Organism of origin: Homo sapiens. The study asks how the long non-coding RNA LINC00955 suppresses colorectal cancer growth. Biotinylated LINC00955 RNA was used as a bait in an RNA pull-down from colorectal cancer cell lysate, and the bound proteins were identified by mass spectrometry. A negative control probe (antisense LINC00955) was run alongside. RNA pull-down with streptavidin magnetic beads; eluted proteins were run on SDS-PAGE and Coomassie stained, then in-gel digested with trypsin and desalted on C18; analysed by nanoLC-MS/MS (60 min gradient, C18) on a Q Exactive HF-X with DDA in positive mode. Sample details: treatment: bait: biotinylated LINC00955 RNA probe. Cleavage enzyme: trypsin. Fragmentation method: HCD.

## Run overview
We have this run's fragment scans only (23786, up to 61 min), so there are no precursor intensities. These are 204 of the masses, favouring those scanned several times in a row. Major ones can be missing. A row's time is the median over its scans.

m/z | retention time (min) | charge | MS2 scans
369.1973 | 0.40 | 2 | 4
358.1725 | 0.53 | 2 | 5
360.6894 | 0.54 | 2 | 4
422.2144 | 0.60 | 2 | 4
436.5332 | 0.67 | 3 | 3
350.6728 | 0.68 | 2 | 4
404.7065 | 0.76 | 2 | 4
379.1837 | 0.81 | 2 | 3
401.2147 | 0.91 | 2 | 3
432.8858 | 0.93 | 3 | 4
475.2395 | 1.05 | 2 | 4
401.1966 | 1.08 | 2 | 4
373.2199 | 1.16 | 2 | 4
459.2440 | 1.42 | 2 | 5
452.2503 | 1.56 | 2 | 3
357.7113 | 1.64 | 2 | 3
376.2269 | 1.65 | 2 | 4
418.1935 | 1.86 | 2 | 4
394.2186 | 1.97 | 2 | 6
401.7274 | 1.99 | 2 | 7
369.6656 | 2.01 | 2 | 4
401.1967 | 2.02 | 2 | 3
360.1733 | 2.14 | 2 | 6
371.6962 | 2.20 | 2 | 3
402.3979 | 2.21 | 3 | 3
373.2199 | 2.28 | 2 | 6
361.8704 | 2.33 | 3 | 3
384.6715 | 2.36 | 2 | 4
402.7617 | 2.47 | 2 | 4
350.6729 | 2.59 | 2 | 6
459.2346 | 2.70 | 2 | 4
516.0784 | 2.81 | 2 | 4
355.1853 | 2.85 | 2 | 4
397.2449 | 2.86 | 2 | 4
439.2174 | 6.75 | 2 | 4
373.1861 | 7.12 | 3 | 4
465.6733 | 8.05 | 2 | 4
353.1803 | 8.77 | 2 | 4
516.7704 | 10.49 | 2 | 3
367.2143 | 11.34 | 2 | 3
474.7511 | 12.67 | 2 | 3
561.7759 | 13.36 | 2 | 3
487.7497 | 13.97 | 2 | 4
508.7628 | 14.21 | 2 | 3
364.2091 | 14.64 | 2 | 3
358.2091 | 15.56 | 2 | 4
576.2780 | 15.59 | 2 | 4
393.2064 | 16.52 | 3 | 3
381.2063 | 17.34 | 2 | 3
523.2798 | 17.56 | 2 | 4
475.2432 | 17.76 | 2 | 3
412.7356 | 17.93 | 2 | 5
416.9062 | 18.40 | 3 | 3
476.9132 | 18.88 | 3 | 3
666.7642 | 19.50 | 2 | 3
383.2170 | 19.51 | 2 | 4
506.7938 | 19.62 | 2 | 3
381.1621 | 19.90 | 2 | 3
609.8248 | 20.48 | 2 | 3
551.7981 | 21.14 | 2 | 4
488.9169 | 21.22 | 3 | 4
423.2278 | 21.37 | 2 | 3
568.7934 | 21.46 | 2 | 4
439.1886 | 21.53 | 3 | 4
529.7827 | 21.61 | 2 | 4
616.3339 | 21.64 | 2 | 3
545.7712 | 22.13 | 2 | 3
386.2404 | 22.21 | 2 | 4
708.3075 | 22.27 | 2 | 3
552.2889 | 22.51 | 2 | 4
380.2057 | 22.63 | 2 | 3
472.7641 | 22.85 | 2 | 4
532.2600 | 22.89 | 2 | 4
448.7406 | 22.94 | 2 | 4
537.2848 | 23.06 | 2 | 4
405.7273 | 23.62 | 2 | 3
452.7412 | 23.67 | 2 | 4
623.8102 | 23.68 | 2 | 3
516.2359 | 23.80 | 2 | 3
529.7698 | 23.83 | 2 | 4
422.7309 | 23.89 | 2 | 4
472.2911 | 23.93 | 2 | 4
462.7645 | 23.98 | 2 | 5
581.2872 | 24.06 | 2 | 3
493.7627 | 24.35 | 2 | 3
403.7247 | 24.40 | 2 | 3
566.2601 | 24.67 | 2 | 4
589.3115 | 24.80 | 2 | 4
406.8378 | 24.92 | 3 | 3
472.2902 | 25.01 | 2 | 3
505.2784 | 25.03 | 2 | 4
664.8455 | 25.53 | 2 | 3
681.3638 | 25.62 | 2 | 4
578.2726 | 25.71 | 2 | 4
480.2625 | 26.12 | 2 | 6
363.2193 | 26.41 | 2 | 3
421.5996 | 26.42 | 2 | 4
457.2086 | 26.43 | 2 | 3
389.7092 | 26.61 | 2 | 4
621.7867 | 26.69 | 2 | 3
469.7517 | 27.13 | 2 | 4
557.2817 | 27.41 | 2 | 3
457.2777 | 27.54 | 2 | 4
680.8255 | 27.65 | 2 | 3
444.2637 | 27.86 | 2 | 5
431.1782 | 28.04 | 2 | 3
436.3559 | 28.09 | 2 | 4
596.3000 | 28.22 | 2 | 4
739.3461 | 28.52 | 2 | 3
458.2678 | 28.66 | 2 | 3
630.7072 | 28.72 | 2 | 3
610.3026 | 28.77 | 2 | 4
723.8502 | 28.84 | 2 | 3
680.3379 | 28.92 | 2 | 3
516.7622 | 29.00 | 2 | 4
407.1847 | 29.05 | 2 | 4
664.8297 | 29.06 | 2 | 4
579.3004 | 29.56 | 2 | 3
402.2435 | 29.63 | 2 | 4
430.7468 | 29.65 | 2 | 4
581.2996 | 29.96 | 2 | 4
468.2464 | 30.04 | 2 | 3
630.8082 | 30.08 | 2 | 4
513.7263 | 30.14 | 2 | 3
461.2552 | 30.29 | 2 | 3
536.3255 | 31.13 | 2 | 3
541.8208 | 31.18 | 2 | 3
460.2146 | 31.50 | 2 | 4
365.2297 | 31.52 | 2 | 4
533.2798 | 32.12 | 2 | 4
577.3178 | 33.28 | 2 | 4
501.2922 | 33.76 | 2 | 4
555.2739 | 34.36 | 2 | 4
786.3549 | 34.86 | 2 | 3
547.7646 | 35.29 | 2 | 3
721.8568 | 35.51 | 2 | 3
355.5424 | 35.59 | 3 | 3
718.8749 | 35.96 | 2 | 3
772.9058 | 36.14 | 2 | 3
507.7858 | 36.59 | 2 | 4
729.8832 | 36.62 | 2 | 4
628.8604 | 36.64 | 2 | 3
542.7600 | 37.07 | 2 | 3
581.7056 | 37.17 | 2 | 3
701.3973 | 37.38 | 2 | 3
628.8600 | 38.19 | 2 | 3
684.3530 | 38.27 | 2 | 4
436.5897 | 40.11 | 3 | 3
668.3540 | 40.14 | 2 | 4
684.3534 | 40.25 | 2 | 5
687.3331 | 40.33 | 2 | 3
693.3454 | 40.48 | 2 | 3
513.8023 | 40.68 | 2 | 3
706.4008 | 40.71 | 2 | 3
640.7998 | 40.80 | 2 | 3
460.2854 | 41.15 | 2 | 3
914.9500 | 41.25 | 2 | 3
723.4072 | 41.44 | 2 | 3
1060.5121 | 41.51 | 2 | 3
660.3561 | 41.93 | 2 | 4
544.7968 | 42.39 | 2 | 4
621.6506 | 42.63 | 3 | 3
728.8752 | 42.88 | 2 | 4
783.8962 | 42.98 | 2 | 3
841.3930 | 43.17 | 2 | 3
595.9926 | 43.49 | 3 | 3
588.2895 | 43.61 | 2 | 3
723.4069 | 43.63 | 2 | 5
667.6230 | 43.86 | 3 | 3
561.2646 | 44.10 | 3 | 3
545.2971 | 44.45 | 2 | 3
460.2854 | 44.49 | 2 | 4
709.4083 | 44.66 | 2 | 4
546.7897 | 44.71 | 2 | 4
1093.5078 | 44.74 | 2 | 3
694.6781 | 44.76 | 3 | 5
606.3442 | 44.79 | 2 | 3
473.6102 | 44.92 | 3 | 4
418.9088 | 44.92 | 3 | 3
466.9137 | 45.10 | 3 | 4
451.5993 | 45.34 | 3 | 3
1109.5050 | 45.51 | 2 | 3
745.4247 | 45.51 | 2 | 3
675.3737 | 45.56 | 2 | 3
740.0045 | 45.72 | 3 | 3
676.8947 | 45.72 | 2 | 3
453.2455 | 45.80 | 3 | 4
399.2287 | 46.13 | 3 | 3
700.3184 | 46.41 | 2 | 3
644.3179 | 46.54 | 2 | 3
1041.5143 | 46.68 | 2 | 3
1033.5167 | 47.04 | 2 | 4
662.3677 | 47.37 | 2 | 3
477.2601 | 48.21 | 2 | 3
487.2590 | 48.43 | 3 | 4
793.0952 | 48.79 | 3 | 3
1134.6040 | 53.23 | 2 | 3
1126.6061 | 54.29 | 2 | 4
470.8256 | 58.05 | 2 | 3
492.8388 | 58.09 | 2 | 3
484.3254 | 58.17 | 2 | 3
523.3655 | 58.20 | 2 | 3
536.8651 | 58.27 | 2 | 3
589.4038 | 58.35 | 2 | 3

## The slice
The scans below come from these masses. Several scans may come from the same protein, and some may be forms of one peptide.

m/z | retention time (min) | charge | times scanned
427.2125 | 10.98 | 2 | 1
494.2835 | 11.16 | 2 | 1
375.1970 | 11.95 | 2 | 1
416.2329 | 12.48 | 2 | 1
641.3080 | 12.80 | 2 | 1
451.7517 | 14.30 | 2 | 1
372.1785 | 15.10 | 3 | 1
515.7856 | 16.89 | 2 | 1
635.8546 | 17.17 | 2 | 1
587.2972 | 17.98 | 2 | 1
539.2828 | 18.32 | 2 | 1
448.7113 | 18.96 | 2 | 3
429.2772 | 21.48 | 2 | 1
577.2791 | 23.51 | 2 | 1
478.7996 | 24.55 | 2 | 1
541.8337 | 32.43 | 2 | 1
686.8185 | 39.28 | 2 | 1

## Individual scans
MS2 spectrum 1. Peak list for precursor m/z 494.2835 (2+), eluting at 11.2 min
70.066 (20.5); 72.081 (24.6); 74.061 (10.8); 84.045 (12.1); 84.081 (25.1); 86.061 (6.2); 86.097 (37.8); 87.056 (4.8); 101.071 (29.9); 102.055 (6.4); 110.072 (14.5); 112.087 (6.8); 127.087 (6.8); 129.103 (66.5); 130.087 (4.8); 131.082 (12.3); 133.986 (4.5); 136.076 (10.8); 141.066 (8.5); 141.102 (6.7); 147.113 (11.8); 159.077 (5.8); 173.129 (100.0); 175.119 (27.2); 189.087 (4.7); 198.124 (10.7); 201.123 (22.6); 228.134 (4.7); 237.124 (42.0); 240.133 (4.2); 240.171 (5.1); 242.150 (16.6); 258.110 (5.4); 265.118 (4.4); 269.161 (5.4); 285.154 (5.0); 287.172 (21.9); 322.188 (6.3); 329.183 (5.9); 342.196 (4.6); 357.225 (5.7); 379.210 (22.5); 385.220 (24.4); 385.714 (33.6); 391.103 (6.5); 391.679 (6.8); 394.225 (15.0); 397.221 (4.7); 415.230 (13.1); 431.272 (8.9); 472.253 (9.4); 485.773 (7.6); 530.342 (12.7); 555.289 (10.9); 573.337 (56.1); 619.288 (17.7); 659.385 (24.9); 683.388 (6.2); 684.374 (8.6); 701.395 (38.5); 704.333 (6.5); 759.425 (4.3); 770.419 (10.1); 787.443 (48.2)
Match: SIQEVQKR (99%)
What each peak is: y1 (175.119), y3 (431.272), y4 (530.342), y5 (659.385), y6 (787.443), y6^2 (394.225), b2 (201.123), b3 (329.183), y6-17 (770.419), y6-18^2 (385.220), y6-17^2 (385.714), a2 (173.129), parent-17^2 (485.773), immonium V (72.081), immonium E-18 (84.045), immonium K-17 (84.081), immonium L/I (86.097), immonium Q (101.071), immonium E (102.055), immonium R-17 (112.087)

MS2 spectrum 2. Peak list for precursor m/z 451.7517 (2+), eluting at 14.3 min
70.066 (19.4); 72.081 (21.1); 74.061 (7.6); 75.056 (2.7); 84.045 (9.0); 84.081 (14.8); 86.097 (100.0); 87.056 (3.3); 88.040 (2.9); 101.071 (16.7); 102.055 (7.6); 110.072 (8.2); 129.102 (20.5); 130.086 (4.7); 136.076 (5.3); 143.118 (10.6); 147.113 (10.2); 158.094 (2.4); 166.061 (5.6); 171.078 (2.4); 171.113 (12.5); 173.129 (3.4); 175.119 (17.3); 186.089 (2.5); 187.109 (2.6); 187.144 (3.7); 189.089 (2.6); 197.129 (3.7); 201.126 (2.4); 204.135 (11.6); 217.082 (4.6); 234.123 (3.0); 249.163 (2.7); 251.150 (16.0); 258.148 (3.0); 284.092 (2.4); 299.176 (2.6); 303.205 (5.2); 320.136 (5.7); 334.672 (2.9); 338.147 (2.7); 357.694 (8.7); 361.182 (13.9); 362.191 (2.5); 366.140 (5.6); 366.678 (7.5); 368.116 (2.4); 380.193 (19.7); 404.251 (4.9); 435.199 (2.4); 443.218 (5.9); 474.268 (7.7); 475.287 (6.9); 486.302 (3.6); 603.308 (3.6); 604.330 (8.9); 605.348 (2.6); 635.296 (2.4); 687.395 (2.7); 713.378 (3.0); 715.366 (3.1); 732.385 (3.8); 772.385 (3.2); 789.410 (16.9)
Match: LGQEATVGK (99%)
What each peak is: y1 (147.113), y2 (204.135), y3 (303.205), y4 (404.251), y5 (475.287), y6 (604.330), y7 (732.385), y8 (789.410), b2 (171.113), y1-18 (129.102), y1-17 (130.086), y2-17 (187.109), y7-17 (715.366), y7-18^2 (357.694), y8-17 (772.385), a2 (143.118), int(GQ-28) (158.094), int(TV-28) (173.129), int(GQ) (186.089), int(TV) (201.126), immonium V (72.081), immonium T (74.061), immonium E-18 (84.045), immonium K-17 (84.081), immonium L/I (86.097), immonium Q (101.071), immonium E (102.055)

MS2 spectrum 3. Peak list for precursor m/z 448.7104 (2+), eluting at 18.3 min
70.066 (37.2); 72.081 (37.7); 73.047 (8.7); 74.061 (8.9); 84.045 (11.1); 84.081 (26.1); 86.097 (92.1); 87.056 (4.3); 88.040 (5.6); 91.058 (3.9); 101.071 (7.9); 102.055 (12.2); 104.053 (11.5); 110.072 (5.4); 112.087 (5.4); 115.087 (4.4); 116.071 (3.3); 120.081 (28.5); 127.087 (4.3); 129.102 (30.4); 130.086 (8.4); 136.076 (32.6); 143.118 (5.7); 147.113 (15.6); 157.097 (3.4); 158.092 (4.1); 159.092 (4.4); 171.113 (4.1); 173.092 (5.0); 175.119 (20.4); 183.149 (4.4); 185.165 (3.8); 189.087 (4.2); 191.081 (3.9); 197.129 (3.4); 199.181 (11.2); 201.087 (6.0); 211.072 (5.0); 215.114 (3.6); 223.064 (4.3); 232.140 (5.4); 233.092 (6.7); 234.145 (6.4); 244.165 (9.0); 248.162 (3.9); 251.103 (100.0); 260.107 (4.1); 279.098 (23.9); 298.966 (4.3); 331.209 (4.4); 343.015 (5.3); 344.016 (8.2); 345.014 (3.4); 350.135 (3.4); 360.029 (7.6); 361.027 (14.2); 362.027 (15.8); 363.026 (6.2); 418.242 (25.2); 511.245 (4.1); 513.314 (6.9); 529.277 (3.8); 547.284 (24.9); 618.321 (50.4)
Match: DYAESVGR (99%)
What each peak is: y1 (175.119), y2 (232.140), y3 (331.209), y4 (418.242), y5 (547.284), y6 (618.321), b2 (279.098), b3 (350.135), y1-17 (158.092), y2-17 (215.114), y5-18 (529.277), a1 (88.040), a2 (251.103), int(VG-28) (129.102), int(VG) (157.097), int(AE-28) (173.092), int(AE) (201.087), immonium V (72.081), immonium E-18 (84.045), immonium E (102.055), immonium R-17 (112.087), immonium Y (136.076)

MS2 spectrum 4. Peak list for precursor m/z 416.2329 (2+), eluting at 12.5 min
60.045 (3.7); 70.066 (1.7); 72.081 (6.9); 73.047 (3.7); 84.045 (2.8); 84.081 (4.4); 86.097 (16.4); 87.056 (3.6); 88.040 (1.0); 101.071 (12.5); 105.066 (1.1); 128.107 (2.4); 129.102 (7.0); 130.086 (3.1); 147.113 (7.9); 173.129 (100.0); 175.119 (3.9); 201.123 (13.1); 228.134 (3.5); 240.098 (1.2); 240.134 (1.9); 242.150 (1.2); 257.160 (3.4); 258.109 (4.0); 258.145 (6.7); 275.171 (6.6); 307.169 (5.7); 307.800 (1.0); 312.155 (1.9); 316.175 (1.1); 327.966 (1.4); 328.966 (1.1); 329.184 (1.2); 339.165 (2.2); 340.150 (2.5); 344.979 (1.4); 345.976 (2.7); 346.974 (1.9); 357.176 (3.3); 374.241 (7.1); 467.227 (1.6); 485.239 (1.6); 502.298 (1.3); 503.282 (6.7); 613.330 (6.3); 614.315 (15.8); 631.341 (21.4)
Against scan 1, this peptide measures about 156.10 Da lighter. Shared peaks include that scan's b2 and b3. Moved by the same mass, divided by the ion's charge: that scan's y3 to 275.171 (y2 here), y4 to 374.241 (y3 here), y5 to 503.282 (y4 here), y6 to 631.341 (y5 here), y6^2 to 316.175 (y5^2 here).
Match: SIQEVQK (98%)
What each peak is: y1 (147.113), y2 (275.171), y3 (374.241), y4 (503.282), y5 (631.341), y5^2 (316.175), b2 (201.123), b3 (329.184), y1-18 (129.102), y1-17 (130.086), y2-18 (257.160), y2-17 (258.145), y5-18 (613.330), y5-17 (614.315), y5-18^2 (307.169), b3-17 (312.155), a1 (60.045), a2 (173.129), int(VQ) (228.134), int(QE-18) (240.098), int(IQ) (242.150), int(QE) (258.109), int(QEV-18) (339.165), int(QEV) (357.176), int(QEVQ) (485.239), immonium V (72.081), immonium E-18 (84.045), immonium K-17 (84.081), immonium L/I (86.097), immonium Q (101.071)

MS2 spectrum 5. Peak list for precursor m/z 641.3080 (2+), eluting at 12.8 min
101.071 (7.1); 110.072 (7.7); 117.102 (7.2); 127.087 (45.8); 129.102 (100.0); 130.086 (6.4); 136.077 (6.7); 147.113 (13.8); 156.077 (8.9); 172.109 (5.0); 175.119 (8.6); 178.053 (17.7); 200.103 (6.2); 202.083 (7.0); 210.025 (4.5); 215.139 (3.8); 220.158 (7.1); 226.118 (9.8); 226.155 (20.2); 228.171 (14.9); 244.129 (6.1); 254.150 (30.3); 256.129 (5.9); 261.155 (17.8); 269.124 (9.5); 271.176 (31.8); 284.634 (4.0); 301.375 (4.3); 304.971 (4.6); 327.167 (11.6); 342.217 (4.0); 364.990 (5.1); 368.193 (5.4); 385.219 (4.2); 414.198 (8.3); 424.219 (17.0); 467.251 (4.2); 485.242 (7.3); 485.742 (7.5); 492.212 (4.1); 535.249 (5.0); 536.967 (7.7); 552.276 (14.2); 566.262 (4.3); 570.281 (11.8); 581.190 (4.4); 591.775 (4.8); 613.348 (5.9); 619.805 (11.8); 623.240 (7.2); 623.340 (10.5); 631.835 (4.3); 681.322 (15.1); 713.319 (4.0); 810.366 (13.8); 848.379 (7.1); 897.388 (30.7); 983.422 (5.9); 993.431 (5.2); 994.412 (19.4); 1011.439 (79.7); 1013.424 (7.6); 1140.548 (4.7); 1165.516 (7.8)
Match: VK[Carbamyl]NSEEQYNK (90%)
What each peak is: y1 (147.113), y2 (261.155), y3 (424.219), y4 (552.276), y5 (681.322), y6 (810.366), y7 (897.388), y8 (1011.439), y9^2 (591.775), b2 (271.176), b3 (385.219), y1-18 (129.102), y1-17 (130.086), y2-17 (244.129), y4-17 (535.249), y8-18 (993.431), y8-17 (994.412), y9-17 (1165.516), b2-17 (254.150), b3-17 (368.193), b6-17 (713.319), int(NS) (202.083), immonium Q (101.071), immonium Y (136.077)

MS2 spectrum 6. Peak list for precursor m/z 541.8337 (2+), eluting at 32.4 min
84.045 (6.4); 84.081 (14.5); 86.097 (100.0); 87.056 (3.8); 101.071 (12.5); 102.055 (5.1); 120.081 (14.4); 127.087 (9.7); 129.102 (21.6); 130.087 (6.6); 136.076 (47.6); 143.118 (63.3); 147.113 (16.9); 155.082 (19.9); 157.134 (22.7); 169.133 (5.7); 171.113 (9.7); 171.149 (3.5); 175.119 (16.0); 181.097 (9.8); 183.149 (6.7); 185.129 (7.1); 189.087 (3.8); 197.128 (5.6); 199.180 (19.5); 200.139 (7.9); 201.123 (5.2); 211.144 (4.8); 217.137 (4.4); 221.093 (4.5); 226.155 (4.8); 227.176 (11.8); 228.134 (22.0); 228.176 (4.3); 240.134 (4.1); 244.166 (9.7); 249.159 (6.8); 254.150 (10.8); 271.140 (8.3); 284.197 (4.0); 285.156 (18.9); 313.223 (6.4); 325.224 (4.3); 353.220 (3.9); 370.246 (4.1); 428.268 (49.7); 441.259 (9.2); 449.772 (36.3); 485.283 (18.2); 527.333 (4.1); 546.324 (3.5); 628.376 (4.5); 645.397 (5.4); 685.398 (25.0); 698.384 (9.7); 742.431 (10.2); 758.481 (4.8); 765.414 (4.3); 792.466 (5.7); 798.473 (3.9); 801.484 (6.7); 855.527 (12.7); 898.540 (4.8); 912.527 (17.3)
Match: AIPGVVEK[Carbamyl]VK (65%); alternatively none of these (35%)
What each peak is: y1 (147.113), y4 (546.324), y5 (645.397), y7 (801.484), y8 (898.540), y8^2 (449.772), b2 (185.129), y1-18 (129.102), y1-17 (130.087), y8-17^2 (441.259), a2 (157.134), int(PGV) (254.150), int(PGVV) (353.220), immonium E-18 (84.045), immonium K-17 (84.081), immonium L/I (86.097), immonium E (102.055)

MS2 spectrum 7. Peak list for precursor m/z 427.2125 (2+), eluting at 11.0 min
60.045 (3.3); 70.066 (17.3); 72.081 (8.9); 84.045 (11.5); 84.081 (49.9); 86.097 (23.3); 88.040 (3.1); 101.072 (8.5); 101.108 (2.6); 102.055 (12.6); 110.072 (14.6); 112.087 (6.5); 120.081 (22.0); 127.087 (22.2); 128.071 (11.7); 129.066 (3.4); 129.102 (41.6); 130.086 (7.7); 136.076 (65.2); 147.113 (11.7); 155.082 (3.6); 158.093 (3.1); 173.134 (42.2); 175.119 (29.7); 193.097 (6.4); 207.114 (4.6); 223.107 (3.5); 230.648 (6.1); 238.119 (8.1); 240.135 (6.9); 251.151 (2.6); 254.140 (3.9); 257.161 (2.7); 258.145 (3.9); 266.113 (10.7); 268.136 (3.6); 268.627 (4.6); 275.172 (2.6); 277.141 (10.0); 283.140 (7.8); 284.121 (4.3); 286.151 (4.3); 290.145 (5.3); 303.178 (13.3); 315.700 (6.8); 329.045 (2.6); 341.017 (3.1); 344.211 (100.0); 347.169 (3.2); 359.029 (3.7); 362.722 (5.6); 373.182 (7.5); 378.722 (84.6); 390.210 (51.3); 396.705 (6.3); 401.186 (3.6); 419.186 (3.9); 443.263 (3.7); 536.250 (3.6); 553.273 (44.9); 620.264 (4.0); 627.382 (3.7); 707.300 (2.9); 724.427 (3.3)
Match: unassigned

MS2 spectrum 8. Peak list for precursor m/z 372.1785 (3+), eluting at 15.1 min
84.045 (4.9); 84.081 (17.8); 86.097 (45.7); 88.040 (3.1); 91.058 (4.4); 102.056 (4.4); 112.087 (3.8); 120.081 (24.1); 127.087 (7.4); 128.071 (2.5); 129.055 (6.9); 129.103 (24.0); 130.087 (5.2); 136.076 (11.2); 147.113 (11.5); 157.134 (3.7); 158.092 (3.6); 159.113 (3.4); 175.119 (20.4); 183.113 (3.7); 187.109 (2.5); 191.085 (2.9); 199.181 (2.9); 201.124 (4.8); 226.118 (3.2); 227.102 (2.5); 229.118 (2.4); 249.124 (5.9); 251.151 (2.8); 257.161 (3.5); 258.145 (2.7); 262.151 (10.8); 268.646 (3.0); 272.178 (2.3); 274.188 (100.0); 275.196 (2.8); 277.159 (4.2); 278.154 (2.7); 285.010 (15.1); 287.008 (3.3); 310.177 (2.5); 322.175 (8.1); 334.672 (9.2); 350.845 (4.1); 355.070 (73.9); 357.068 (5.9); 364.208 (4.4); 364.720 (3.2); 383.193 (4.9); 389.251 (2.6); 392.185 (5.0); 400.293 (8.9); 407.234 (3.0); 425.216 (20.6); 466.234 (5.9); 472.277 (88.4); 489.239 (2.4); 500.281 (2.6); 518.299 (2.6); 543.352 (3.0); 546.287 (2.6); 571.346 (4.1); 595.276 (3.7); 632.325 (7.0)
Match: M[Oxidation]AIDDKYSR (80%); alternatively FSPDDKYSR (15%)
What each peak is, assuming the first: y1 (175.119), y2 (262.151), y3 (425.216), y4^2 (277.159), y5^2 (334.672), y6^2 (392.185), y1-17 (158.092), y4-17^2 (268.646), b4-64 (383.193), a2 (191.085), parent-64^3 (350.845), immonium K-17 (84.081), immonium L/I (86.097), immonium D (88.040), immonium R-17 (112.087), immonium Y (136.076)

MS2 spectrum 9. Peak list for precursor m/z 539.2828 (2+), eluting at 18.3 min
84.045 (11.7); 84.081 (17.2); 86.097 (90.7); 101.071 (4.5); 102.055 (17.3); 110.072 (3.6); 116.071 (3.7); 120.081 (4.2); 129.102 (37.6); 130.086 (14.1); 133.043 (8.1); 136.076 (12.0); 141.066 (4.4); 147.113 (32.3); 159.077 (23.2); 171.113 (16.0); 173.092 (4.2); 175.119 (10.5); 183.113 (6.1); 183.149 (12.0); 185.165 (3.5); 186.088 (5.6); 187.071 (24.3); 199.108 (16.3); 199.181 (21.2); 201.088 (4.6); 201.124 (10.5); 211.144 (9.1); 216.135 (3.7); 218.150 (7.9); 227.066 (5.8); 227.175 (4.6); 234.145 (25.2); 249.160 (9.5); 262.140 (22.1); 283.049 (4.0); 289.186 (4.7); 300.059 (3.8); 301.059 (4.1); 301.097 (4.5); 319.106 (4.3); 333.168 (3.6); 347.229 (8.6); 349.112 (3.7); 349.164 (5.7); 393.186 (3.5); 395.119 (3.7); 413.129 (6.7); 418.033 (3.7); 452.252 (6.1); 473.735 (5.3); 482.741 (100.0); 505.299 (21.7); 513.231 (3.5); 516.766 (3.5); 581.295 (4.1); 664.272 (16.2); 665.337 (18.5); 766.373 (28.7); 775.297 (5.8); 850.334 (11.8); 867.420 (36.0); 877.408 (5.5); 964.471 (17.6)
Match: IPTGQEYAAK (99%)
What each peak is: y1 (147.113), y2 (218.150), y3 (289.186), y4 (452.252), y5 (581.295), y7 (766.373), y8 (867.420), y9 (964.471), y9^2 (482.741), b2 (211.144), y1-18 (129.102), y1-17 (130.086), y2-17 (201.124), y9-18^2 (473.735), a2 (183.149), int(TG-18) (141.066), int(TG) (159.077), int(PT-28) (171.113), int(GQ) (186.088), int(PT) (199.108), int(PTGQE) (513.231), immonium E-18 (84.045), immonium K-17 (84.081), immonium L/I (86.097), immonium Q (101.071), immonium E (102.055), immonium Y (136.076)

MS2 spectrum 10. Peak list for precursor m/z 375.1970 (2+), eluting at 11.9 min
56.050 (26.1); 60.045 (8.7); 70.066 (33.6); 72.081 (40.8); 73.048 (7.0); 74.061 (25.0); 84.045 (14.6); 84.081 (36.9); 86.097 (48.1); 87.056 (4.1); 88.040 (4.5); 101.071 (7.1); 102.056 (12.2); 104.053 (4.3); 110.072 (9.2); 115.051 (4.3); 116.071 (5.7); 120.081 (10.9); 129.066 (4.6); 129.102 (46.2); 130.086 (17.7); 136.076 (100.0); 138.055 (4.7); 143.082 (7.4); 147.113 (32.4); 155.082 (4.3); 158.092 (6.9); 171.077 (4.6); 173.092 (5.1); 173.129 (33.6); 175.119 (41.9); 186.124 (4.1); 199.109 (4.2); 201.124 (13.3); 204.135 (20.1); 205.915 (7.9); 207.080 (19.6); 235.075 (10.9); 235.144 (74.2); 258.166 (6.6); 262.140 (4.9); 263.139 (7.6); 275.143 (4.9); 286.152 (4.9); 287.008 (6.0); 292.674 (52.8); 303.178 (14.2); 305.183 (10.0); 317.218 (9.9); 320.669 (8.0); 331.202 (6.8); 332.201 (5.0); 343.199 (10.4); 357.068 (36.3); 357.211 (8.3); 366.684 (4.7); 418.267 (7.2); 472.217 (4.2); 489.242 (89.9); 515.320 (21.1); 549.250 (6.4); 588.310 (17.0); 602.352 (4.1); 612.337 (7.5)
Match: M[Oxidation]SPTIGK (99%)
What each peak is: y1 (147.113), y2 (204.135), y3 (317.218), y4 (418.267), y5 (515.320), y5^2 (258.166), y6 (602.352), b2 (235.075), y1-18 (129.102), y1-17 (130.086), y2-18 (186.124), y4-17^2 (201.124), y6-18^2 (292.674), b2-64 (171.077), a2 (207.080), parent-64^2 (343.199), parent-17^2 (366.684), immonium S (60.045), immonium P (70.066), immonium T (74.061), immonium K-17 (84.081), immonium L/I (86.097), immonium M (104.053)

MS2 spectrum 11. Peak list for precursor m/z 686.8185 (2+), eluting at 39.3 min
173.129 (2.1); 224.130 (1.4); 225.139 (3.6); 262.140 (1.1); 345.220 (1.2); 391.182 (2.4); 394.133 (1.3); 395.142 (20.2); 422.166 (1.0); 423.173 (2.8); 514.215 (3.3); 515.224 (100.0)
Match: unidentified

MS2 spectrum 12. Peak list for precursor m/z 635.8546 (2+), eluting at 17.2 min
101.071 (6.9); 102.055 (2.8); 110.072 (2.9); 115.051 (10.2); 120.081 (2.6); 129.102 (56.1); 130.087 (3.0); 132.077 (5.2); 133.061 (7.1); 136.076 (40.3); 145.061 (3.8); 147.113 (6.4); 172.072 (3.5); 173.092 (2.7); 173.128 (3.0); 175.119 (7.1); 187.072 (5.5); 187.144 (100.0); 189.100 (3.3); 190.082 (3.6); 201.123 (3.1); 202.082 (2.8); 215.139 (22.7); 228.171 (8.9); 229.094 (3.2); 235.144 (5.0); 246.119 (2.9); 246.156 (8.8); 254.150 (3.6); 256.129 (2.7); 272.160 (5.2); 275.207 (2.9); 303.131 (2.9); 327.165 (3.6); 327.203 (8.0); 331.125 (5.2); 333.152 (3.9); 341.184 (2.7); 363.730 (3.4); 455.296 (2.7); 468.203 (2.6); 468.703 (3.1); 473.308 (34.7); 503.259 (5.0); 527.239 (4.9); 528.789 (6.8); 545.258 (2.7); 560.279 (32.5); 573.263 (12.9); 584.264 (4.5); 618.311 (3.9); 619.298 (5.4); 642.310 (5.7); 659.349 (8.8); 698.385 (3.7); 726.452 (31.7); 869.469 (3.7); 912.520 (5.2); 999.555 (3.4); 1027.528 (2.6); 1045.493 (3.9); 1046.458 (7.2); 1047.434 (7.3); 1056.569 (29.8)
Match: TIGSGEPGVPTKK (99%)
What each peak is: y1 (147.113), y2 (275.207), y4 (473.308), y7 (726.452), y7^2 (363.730), y9 (912.520), y10 (999.555), y11 (1056.569), y11^2 (528.789), b2 (215.139), b3 (272.160), b6 (545.258), b7 (642.310), y1-18 (129.102), y1-17 (130.087), y4-18 (455.296), b3-18 (254.150), b4-18 (341.184), a2 (187.144), int(GS) (145.061), int(GE) (187.072), int(GSG) (202.082), int(PTK) (327.203), int(GSGE) (331.125), immonium E (102.055)

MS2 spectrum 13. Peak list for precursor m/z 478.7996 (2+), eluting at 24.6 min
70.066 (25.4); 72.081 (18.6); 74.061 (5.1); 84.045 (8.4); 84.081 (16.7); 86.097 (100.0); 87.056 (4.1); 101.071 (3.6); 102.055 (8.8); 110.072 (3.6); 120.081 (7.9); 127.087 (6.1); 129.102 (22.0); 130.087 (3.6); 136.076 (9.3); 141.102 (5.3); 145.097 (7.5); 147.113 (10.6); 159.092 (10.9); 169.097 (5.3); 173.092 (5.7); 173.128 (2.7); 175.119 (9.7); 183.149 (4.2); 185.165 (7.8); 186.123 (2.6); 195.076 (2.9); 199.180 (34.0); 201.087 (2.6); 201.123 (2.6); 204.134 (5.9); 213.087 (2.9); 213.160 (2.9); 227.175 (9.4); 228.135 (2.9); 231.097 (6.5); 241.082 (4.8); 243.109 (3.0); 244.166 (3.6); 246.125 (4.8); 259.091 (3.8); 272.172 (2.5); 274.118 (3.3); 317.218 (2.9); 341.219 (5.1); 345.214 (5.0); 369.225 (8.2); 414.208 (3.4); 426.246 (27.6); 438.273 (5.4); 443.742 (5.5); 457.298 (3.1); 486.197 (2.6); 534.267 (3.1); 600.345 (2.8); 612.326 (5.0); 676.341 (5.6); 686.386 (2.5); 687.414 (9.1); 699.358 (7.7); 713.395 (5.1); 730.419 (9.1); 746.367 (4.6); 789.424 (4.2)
Match: LLNQK[Carbamyl]LGK (70%); alternatively none of these (30%)
What each peak is: y1 (147.113), y2 (204.134), y3 (317.218), y6 (730.419), b2 (227.175), b3 (341.219), y1-18 (129.102), y1-17 (130.087), y2-18 (186.123), y6-17 (713.395), a2 (199.180), int(NQK[Carbamyl]) (414.208), immonium Q-17 (84.045), immonium K-17 (84.081), immonium L/I (86.097), immonium N (87.056), immonium Q (101.071)

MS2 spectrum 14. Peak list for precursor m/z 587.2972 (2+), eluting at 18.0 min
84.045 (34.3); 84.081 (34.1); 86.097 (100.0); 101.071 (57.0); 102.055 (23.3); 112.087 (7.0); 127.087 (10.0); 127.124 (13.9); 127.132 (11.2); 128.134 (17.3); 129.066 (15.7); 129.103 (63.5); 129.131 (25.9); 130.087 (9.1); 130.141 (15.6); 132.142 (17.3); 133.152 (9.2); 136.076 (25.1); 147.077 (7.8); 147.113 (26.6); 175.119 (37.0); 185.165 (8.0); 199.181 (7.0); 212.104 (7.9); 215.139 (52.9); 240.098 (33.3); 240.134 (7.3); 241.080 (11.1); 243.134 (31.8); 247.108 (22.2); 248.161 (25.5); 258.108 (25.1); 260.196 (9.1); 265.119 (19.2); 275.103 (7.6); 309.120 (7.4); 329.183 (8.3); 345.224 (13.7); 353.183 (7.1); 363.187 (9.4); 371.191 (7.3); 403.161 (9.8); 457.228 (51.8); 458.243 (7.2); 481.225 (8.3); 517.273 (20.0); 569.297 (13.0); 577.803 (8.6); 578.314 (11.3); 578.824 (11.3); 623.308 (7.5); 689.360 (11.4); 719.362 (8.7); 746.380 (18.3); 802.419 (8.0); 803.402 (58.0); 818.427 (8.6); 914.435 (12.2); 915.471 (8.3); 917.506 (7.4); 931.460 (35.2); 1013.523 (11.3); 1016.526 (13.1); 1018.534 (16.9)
Match: LEQGGTAD[Carbamidomethyl]GLR (75%); alternatively none of these (25%)
What each peak is: y1 (175.119), y3 (345.224), y4 (517.273), y6 (689.360), y7 (746.380), y8 (803.402), y9 (931.460), b2 (243.134), b3 (371.191), y9-17 (914.435), y9-18^2 (457.228), b3-18 (353.183), a2 (215.139), immonium E-18 (84.045), immonium L/I (86.097), immonium Q (101.071), immonium E (102.055), immonium R-17 (112.087)

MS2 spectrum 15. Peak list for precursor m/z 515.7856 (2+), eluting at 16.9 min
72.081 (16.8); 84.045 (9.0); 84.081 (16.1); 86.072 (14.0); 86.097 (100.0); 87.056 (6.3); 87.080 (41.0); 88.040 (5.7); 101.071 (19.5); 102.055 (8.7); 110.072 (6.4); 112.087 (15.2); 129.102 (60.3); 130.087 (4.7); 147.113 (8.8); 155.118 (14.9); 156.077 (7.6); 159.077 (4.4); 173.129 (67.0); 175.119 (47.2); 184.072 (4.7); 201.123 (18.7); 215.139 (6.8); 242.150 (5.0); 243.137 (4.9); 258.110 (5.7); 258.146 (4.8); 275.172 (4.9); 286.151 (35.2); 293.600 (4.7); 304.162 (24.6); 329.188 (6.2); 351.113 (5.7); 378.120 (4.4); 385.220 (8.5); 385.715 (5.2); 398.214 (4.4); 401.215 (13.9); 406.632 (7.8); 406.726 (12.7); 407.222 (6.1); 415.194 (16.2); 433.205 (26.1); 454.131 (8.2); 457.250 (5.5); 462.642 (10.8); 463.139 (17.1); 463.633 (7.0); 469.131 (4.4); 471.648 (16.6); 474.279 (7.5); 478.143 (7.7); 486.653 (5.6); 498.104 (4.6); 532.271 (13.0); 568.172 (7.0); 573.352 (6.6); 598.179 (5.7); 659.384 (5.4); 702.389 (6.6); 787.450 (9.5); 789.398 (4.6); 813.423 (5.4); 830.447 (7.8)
Compared with scan 1, this peptide measures about 43.00 Da heavier. The peaks in common include scan 1's b2 and y1. Shifted by that mass: that scan's y3 to 474.279, y4 to 573.352, y5 to 702.389, y6 to 830.447.
Match: SIQEVQK[Carbamyl]R (90%)
What each peak is: y1 (175.119), y3 (474.279), y4 (573.352), y5 (702.389), y6 (830.447), b2 (201.123), y3-17 (457.250), y6-17 (813.423), y6-18^2 (406.726), a2 (173.129), immonium V (72.081), immonium E-18 (84.045), immonium L/I (86.097), immonium Q (101.071), immonium E (102.055), immonium R-17 (112.087)

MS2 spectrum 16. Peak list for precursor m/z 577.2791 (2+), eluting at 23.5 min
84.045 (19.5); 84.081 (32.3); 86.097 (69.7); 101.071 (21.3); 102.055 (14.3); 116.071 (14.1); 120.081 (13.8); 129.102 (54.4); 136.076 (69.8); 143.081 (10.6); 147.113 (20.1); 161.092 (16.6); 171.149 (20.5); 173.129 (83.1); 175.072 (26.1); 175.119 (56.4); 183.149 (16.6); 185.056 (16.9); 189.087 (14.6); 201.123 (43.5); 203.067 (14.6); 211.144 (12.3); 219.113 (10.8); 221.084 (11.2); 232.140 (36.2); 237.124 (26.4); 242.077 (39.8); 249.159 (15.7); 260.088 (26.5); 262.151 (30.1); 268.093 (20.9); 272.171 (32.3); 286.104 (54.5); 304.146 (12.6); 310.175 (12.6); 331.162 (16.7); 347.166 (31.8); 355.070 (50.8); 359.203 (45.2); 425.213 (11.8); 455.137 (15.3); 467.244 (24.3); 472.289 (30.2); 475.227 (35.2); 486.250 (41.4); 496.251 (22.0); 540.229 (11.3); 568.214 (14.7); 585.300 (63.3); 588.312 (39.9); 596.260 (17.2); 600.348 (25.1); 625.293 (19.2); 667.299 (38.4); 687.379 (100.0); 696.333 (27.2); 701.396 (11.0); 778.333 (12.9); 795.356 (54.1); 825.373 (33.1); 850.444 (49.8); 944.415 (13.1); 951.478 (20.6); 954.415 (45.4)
Match: DSTYSQLSPR (99%)
What each peak is: y1 (175.119), y2 (272.171), y3 (359.203), y4 (472.289), y5 (600.348), y6 (687.379), y7 (850.444), b2 (203.067), b7 (795.356), y8-18^2 (467.244), b2-18 (185.056), b3-18 (286.104), b7-17 (778.333), a2 (175.072), immonium Q-17 (84.045), immonium L/I (86.097), immonium Q (101.071), immonium Y (136.076)

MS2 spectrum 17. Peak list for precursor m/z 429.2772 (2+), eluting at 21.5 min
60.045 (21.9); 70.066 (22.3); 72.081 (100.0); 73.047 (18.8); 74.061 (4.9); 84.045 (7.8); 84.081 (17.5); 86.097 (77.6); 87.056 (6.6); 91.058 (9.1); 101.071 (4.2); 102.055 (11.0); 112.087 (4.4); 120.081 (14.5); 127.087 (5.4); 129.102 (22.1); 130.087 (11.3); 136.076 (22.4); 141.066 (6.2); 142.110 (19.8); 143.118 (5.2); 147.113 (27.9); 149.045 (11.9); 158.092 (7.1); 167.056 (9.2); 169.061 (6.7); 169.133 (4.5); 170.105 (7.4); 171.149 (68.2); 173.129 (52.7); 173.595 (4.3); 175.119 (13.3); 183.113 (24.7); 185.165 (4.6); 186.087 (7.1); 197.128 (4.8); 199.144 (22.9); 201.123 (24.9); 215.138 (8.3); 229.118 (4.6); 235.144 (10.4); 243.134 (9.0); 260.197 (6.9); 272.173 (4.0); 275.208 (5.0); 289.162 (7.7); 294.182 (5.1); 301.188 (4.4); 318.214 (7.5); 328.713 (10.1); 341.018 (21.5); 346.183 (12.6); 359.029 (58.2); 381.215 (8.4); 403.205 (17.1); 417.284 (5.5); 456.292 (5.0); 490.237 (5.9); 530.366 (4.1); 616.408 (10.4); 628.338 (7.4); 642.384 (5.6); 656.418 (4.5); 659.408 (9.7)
Match: VVEIVK[Carbamyl]K (75%); alternatively none of these (25%)
What each peak is: y1 (147.113), y2 (318.214), y3 (417.284), y4 (530.366), y5 (659.408), b2 (199.144), y1-18 (129.102), y1-17 (130.087), y2-17 (301.188), y5-17 (642.384), a2 (171.149), immonium V (72.081), immonium E-18 (84.045), immonium K-17 (84.081), immonium L/I (86.097), immonium E (102.055)

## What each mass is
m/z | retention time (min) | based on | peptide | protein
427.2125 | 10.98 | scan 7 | unknown | -
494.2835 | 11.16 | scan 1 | SIQEVQKR | MTREX
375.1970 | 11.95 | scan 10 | M[Oxidation]SPTIGK | MTREX
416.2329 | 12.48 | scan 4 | SIQEVQK | MTREX
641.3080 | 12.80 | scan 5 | VK[Carbamyl]NSEEQYNK | MTREX
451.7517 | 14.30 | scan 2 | LGQEATVGK | ACLY
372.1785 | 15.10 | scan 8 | M[Oxidation]AIDDKYSR (uncertain) | SART1, if the peptide is right
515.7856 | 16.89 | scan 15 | SIQEVQK[Carbamyl]R | MTREX
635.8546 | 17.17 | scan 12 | TIGSGEPGVPTKK | RBM26
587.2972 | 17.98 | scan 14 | LEQGGTAD[Carbamidomethyl]GLR (uncertain) | SART1, if the peptide is right
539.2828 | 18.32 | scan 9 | IPTGQEYAAK | CAMK2D
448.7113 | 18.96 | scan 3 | DYAESVGR | NCOA5
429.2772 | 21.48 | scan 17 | VVEIVK[Carbamyl]K (uncertain) | SART1 (or a close relative), if the peptide is right
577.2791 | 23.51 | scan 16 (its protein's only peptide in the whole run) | DSTYSQLSPR | ELFN2 (rests on one peptide)
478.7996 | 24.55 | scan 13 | LLNQK[Carbamyl]LGK (uncertain) | SART1, if the peptide is right
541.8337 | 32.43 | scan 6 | AIPGVVEK[Carbamyl]VK (uncertain) | MTREX, if the peptide is right
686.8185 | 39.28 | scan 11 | unknown | -

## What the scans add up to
- Scans 1, 4, 5, 10 and 15: 4 peptides of Exosome RNA helicase MTR4 (MTREX, P42285). These scans cover residues 543-549, 605-614 and 762-769 of its 1042 residues. Scan 6 may belong here too.